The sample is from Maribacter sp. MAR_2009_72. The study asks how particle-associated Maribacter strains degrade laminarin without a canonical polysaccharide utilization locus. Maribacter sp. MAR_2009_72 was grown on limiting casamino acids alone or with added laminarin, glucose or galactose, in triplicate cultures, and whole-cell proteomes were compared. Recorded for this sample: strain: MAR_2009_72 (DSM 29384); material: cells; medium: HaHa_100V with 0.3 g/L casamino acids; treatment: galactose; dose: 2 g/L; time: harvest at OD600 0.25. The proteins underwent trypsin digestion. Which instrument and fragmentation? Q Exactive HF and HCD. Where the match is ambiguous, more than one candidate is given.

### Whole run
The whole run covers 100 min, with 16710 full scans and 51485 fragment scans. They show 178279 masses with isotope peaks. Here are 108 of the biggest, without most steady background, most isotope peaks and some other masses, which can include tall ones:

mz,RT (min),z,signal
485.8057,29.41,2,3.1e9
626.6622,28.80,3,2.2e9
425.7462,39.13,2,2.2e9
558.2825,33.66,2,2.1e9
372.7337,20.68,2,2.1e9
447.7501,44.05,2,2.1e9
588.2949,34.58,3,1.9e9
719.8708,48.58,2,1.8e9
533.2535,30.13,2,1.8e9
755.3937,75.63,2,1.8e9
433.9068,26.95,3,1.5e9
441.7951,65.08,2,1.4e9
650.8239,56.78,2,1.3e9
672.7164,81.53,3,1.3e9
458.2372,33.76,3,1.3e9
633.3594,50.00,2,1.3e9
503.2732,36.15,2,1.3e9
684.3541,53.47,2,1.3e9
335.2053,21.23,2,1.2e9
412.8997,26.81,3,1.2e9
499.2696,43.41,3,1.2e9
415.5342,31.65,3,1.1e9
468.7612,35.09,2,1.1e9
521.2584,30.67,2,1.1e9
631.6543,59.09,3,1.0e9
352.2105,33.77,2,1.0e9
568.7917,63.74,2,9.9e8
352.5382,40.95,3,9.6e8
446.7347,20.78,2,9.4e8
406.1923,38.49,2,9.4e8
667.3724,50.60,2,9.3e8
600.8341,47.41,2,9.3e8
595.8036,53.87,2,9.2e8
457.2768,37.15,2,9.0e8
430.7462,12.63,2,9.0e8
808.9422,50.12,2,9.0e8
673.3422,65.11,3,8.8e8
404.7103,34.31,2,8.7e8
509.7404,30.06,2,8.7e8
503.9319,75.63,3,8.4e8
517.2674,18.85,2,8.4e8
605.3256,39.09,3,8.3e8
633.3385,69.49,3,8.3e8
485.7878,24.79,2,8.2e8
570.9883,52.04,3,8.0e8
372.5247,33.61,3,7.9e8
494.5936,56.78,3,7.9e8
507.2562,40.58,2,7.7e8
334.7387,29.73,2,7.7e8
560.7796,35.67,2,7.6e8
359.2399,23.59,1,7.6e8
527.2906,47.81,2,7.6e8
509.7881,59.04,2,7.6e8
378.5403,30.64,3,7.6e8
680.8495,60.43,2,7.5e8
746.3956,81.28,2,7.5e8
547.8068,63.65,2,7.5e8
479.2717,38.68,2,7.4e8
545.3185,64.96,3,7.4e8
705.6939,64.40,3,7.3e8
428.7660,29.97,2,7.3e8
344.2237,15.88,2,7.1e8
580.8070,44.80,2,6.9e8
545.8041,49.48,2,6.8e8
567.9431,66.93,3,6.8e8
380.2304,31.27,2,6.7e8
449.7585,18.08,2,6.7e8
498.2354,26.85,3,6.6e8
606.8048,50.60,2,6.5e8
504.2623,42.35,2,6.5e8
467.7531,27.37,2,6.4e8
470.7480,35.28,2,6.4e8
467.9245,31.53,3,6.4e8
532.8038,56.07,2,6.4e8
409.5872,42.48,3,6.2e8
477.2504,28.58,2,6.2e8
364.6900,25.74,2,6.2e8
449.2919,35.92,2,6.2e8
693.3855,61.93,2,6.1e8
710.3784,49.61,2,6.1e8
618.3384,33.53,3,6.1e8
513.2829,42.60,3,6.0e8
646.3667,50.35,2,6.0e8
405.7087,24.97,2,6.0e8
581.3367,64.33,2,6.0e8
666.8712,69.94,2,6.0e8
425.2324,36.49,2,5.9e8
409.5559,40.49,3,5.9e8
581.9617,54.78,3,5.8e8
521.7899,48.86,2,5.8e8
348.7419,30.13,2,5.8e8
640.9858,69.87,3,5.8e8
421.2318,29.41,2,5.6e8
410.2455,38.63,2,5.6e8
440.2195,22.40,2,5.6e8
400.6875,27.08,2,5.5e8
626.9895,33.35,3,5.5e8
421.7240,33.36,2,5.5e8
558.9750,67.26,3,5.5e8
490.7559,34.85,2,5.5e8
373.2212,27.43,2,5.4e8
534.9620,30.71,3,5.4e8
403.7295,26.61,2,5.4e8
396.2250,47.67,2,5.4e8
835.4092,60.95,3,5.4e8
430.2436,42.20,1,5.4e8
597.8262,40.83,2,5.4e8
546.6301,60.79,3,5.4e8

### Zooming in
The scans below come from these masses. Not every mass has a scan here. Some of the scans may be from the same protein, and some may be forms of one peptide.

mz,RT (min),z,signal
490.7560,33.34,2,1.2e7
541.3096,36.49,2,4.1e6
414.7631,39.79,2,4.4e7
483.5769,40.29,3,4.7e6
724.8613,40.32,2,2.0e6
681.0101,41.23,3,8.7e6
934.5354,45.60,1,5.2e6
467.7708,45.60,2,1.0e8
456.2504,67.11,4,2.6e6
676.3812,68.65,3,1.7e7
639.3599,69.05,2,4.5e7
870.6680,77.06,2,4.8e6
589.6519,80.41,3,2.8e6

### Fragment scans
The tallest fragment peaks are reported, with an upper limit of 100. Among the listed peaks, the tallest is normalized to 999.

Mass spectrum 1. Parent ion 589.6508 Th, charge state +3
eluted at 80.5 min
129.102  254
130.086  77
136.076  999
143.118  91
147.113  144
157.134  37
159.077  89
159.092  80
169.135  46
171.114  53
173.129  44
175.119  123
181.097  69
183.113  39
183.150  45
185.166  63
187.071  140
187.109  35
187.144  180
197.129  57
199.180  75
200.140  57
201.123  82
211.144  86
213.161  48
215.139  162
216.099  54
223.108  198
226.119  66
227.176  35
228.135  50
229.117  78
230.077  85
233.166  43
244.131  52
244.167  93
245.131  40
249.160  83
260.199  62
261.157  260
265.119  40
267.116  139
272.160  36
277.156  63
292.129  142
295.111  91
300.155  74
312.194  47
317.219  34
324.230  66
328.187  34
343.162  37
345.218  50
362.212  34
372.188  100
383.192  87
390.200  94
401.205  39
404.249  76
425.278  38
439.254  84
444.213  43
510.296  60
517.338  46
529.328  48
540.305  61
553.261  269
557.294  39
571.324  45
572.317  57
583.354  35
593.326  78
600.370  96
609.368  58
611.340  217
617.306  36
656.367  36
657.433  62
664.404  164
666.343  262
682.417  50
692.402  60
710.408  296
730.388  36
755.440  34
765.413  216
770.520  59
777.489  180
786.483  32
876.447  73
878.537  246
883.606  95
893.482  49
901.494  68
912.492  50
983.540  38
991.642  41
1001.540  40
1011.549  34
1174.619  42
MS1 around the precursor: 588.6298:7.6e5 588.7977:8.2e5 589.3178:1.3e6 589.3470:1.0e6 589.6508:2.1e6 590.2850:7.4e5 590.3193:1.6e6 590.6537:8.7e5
Proposed peptide: TPIIDAVYQVLYENK isolated at M+1 (very likely)
Fragment matches: y1 at 147.11, y2 at 261.16, y3 at 390.20, y4 at 553.26, y5 at 666.34, y6 at 765.41, y7 at 893.48, b3 at 312.19, b4 at 425.28, b5 at 540.31, b6 at 611.34, b7 at 710.41, b9 at 1001.54, y1-H2O at 129.10, y1-NH3 at 130.09, y2-NH3 at 244.13, y3-H2O at 372.19, y7-NH3 at 876.45, b2-H2O at 181.10, b6-H2O at 593.33, b7-H2O at 692.40, a2 at 171.11, a7 at 682.42, PII internal at 324.23, PIID internal at 439.25, PIIDA internal at 510.30, Y immonium at 136.08
Probably mixed in: DALTLFISGLK (2+), giving b2 at 187.07, y2 at 260.20, b3 at 300.16, y3 at 317.22, b4 at 401.21, y4 at 404.25, y5 at 517.34, y6 at 664.40, y7 at 777.49, y8 at 878.54

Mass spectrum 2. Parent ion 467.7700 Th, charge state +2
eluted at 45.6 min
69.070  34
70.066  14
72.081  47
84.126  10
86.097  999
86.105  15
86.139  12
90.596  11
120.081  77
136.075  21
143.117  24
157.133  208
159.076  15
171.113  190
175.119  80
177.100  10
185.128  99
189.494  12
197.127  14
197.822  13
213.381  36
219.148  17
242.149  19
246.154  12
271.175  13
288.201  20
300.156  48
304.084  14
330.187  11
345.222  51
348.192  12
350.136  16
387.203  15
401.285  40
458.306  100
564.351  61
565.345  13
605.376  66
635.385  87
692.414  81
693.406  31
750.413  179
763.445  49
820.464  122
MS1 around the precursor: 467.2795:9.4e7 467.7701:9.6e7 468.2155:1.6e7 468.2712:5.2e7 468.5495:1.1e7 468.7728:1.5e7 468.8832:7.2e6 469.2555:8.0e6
Proposed peptide: LADAYLLR (near certain)
Fragment matches: y1 at 175.12, y2 at 288.20, y3 at 401.29, y4 at 564.35, y5 at 635.39, y6 at 750.41, b2 at 185.13, b3 at 300.16, y2-NH3 at 271.18, a2 at 157.13, AYL internal at 348.19, DAY internal at 350.14, L/I immonium at 86.10, Y immonium at 136.08
Probably mixed in: IGASFLVAR (2+), giving b2 at 171.11, b3 at 242.15, y2 at 246.15, y3 at 345.22, y4 at 458.31, y5 at 605.38, y7 at 763.45, y8 at 820.46

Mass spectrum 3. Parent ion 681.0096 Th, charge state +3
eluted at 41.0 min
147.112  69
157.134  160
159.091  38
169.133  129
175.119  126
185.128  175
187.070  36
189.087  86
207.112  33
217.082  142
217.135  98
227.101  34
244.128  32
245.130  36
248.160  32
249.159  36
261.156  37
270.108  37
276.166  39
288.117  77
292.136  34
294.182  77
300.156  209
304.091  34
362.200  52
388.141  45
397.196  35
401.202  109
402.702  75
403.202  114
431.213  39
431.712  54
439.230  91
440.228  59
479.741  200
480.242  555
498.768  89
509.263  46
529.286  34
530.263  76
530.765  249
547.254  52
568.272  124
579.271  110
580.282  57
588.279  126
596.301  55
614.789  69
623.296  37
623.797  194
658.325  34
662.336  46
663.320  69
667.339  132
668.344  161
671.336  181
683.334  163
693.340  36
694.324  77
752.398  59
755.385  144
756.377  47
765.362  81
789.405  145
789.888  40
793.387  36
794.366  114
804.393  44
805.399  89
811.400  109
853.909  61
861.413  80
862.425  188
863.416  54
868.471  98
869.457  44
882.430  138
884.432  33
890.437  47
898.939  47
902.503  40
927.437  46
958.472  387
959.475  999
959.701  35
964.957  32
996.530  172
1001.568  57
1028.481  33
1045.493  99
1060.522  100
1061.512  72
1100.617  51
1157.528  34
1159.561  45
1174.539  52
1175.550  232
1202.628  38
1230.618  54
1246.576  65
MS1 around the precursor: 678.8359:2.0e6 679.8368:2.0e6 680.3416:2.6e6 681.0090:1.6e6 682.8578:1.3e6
Proposed peptide: LMQRPEIQYAQSSFNTK (near certain)
Fragment matches: y1 at 147.11, y2 at 248.16, y3 at 362.20, y4 at 509.26, y5 at 596.30, y6 at 683.33, y7 at 811.40, y8 at 882.43, y9 at 1045.49, y15++ at 898.94, b2 at 245.13, b4 at 529.29, b6 at 755.39, b7 at 868.47, b8 at 996.53, b8++ at 498.77, b10 at 1230.62, y5-NH3 at 579.27, y7-H2O at 793.39, y7-NH3 at 794.37, y7-H2O++ at 397.20, y9-NH3 at 1028.48, y15-NH3++ at 890.44, b11-NH3++ at 671.34, a2 at 217.14, a10 at 1202.63

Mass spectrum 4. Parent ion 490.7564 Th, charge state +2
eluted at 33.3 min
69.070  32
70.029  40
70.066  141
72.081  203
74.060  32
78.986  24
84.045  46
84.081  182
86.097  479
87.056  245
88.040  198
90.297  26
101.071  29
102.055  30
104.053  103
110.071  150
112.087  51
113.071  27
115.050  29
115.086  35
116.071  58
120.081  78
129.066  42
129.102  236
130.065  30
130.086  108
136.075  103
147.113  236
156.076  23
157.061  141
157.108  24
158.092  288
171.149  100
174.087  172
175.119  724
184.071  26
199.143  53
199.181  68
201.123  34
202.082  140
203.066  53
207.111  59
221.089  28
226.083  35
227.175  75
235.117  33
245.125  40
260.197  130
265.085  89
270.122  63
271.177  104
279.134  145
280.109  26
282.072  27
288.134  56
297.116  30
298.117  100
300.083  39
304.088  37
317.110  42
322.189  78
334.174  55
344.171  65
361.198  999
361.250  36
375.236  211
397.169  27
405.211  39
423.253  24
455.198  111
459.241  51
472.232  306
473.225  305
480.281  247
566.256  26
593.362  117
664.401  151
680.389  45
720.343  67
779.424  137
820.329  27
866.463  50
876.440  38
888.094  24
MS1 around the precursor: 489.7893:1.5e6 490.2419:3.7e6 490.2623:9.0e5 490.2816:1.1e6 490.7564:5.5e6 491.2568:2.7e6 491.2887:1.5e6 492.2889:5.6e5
Proposed peptide: NSDAIGYLK (toss-up) or NSDAIGYIK (toss-up)
I/L variants: identical fragment masses.
Protein: Glycerol-3-phosphate dehydrogenase (CJ263_09200, A0A223V4N0, Maribacter cobaltidurans)
Fragment matches for the leading candidate: y1 at 147.11, y2 at 260.20, y3 at 423.25, y4 at 480.28, y5 at 593.36, y6 at 664.40, y7 at 779.42, y8 at 866.46, b2 at 202.08, b3 at 317.11, y1-H2O at 129.10, y1-NH3 at 130.09, b2-H2O at 184.07, b3-NH3 at 300.08, a1 at 87.06, a2 at 174.09, IGY internal at 334.17, AIGY internal at 405.21, K-NH3 immonium at 84.08, L/I immonium at 86.10, D immonium at 88.04, Y immonium at 136.08

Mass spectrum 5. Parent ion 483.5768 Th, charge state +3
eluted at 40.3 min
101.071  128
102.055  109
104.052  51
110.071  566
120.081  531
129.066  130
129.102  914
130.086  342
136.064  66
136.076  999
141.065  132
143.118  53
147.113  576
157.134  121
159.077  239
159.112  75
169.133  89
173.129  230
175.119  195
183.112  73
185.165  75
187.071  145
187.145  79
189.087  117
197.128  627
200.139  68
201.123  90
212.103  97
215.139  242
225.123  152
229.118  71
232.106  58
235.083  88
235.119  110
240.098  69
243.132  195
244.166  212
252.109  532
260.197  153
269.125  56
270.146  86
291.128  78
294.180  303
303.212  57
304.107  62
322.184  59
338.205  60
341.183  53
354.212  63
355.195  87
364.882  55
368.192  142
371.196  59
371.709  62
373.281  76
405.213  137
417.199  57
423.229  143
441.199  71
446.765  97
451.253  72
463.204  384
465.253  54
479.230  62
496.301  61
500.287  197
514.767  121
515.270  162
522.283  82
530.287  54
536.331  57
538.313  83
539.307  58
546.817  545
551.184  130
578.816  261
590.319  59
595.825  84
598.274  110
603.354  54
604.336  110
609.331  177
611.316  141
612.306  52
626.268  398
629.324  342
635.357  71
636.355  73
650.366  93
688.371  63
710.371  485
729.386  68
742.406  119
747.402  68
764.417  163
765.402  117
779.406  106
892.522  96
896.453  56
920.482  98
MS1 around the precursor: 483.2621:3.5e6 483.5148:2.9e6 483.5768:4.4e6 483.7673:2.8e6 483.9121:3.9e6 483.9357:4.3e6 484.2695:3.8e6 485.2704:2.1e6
Proposed peptide: HNPNYLTSVEFK (near certain)
Protein: Glycerol-3-phosphate dehydrogenase (CJ263_09200, A0A223V4N0, Maribacter cobaltidurans)
Fragment matches: y1 at 147.11, y2 at 294.18, y6 at 710.37, b2 at 252.11, b4 at 463.20, b4++ at 232.11, b5 at 626.27, y1-H2O at 129.10, y1-NH3 at 130.09, y3-H2O at 405.21, b2-NH3 at 235.08, a5 at 598.27, TSVE internal at 417.20, E immonium at 102.06, H immonium at 110.07, F immonium at 120.08, Y immonium at 136.08

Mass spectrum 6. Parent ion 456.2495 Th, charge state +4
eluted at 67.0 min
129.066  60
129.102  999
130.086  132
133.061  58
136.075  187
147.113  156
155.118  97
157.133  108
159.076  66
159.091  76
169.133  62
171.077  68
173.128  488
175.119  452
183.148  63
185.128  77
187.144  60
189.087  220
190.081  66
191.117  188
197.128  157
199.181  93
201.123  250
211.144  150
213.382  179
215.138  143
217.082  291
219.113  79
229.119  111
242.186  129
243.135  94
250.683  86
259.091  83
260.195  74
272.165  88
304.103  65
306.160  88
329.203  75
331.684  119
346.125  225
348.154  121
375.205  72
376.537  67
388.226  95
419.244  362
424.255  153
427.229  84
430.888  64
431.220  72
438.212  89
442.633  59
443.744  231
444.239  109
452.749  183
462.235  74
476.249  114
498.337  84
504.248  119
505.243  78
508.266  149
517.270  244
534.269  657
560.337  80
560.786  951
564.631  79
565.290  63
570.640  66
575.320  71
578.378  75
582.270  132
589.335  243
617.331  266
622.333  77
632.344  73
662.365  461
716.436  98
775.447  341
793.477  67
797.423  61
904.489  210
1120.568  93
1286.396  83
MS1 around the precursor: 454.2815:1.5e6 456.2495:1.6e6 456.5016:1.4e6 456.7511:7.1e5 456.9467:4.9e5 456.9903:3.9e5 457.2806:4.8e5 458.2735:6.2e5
Proposed peptide: unidentified

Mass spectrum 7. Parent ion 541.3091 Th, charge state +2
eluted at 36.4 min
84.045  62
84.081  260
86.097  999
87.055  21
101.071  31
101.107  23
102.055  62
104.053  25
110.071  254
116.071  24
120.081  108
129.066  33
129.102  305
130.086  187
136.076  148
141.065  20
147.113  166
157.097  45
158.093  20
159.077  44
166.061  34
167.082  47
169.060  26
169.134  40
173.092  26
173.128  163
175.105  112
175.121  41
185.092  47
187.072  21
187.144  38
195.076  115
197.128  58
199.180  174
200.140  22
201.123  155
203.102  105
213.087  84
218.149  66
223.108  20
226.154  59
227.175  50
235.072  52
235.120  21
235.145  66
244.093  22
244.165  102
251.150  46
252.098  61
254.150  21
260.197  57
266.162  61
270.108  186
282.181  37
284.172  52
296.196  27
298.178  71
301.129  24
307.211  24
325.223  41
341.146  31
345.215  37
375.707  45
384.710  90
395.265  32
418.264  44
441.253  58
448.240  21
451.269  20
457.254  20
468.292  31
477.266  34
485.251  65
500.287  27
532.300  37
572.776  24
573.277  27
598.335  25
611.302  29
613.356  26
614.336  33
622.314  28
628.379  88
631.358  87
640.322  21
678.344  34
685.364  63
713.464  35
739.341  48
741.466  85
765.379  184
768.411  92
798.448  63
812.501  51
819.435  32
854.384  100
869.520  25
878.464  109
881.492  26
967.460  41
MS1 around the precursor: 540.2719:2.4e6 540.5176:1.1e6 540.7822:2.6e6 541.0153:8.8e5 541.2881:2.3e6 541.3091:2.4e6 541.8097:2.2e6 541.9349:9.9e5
Proposed peptide: SLIHYAIHK (near certain)
Fragment matches: y1 at 147.11, y2 at 284.17, y4 at 468.29, y5 at 631.36, y6 at 768.41, y6++ at 384.71, y7 at 881.49, y7++ at 441.25, b2 at 201.12, b4 at 451.27, b5 at 614.34, b6 at 685.36, b7 at 798.45, y1-H2O at 129.10, y1-NH3 at 130.09, y2-H2O at 266.16, b3-H2O at 296.20, a2 at 173.13, p-H2O++ at 532.30, IHYA internal at 485.25, K-NH3 immonium at 84.08, L/I immonium at 86.10, K immonium at 101.11, H immonium at 110.07, Y immonium at 136.08

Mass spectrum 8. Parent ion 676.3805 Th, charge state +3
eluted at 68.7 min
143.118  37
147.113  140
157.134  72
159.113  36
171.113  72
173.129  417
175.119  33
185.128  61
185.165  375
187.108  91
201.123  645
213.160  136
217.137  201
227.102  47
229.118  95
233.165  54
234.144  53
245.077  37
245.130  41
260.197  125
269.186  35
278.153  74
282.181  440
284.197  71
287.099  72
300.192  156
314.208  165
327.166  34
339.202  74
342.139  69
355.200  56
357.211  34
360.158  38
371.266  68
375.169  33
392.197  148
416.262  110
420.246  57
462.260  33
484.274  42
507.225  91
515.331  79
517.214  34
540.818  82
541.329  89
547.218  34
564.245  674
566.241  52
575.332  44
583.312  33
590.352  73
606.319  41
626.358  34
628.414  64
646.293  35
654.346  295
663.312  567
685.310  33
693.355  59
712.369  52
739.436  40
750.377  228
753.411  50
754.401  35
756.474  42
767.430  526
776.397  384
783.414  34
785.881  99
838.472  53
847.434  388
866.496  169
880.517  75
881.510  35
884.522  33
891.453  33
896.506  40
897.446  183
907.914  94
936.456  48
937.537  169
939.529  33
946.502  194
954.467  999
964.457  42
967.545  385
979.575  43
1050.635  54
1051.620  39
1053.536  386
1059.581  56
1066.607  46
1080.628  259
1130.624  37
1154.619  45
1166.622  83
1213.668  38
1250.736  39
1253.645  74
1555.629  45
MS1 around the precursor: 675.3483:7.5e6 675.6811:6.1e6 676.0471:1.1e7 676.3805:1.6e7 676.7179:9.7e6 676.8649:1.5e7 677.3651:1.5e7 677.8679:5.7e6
Proposed peptide: TVIPEKDLAIVALVGDNMK isolated at M+1 (near certain)
Fragment matches: y1 at 147.11, y2 at 278.15, y3 at 392.20, y4 at 507.23, y5 at 564.25, y6 at 663.31, y7 at 776.40, y8 at 847.43, y9 at 946.50, y10 at 1059.58, y11 at 1130.62, b2 at 201.12, b3 at 314.21, b8 at 896.51, b9 at 967.55, b9++ at 484.27, b10 at 1080.63, b10++ at 540.82, b11++ at 590.35, b12 at 1250.74, y3-NH3 at 375.17, y5-NH3 at 547.22, a2 at 173.13, VA-CO internal at 143.12, LA-CO internal at 157.13, VA internal at 171.11, LA internal at 185.13, VI-CO internal at 185.17, VI internal at 213.16, PE internal at 227.10, DL internal at 229.12, AIV internal at 284.20, GDN internal at 287.10, PEK internal at 355.20, KDL internal at 357.21, PEKDL internal at 583.31, PEKDLA internal at 654.35

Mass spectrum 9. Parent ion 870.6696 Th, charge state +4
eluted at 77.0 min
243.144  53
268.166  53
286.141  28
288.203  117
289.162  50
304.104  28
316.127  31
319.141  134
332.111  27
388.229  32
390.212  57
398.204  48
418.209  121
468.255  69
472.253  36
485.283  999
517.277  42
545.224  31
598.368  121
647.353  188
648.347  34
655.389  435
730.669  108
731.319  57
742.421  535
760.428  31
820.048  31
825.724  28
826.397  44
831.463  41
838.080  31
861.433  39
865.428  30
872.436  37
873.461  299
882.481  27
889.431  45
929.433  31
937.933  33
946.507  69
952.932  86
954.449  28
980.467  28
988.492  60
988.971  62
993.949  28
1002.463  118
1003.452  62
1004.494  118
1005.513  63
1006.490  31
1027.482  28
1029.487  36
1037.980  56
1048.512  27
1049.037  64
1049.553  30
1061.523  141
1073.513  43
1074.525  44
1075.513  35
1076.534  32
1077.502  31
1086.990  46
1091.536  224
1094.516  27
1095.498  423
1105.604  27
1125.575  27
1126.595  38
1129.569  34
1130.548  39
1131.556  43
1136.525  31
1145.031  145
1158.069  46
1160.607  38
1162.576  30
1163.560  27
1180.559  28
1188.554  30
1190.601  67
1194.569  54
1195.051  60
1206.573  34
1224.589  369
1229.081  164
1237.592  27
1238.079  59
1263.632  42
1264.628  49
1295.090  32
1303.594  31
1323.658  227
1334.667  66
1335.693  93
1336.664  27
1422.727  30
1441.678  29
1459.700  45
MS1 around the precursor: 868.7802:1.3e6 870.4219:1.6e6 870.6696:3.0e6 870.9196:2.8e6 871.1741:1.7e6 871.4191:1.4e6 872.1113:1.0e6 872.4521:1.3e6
Proposed peptide: WEDESKLNKETVSEDNVADVVSMMSGIPVNR isolated at M+1 (very likely) or WEDDSKLNKETVSEENVADVVSMMSGIPVNR isolated at M+1 (long shot)
The fragments do not clearly separate these candidates.
Fragment matches for the leading candidate: y2 at 289.16, y3 at 388.23, y4 at 485.28, y4++ at 243.14, y5 at 598.37, y6 at 655.39, y7 at 742.42, y8 at 873.46, y9 at 1004.49, y10 at 1091.54, y11 at 1190.60, y23+++ at 826.40, b2 at 316.13, b8 at 1002.46, b9 at 1130.55, b12 at 1459.70, b16++ at 952.93, b18++ at 1037.98, b19++ at 1095.50, b19+++ at 730.67, b20++ at 1145.03, b21++ at 1194.57, b22++ at 1238.08, b22+++ at 825.72, b23++ at 1303.59, y4-NH3 at 468.26, y10-H2O at 1073.51, b12-H2O at 1441.68, b17-NH3++ at 993.95, b19-NH3++ at 1086.99, b20-NH3++ at 1136.53, b22-H2O++ at 1229.08, b23-NH3++ at 1295.09, GIP internal at 268.17, VAD internal at 286.14, DES internal at 332.11, y10-H2O isotope at 1074.53, b9 isotope at 1131.56

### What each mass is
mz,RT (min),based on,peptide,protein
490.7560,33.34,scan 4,NSDAIGYLK (I or L uncertain),Glycerol-3-phosphate dehydrogenase (A0A223V4N0)
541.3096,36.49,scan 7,SLIHYAIHK,-
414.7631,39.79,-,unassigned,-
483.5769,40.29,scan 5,HNPNYLTSVEFK,Glycerol-3-phosphate dehydrogenase (A0A223V4N0)
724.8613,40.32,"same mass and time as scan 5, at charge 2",HNPNYLTSVEFK,Glycerol-3-phosphate dehydrogenase (A0A223V4N0)
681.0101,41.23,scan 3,LMQRPEIQYAQSSFNTK,-
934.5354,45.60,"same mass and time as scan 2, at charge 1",LADAYLLR,-
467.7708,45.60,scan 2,LADAYLLR,-
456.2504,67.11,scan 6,unassigned,-
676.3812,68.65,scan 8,TVIPEKDLAIVALVGDNMK isolated at M+1,-
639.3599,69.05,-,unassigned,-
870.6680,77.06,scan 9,WEDESKLNKETVSEDNVADVVSMMSGIPVNR isolated at M+1,-
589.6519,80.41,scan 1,TPIIDAVYQVLYENK isolated at M+1,-

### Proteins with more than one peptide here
- Scans 4 and 5: 2 peptides of Glycerol-3-phosphate dehydrogenase (CJ263_09200, A0A223V4N0, Maribacter cobaltidurans). These scans cover residues 36-44 and 48-59 of its 333 residues.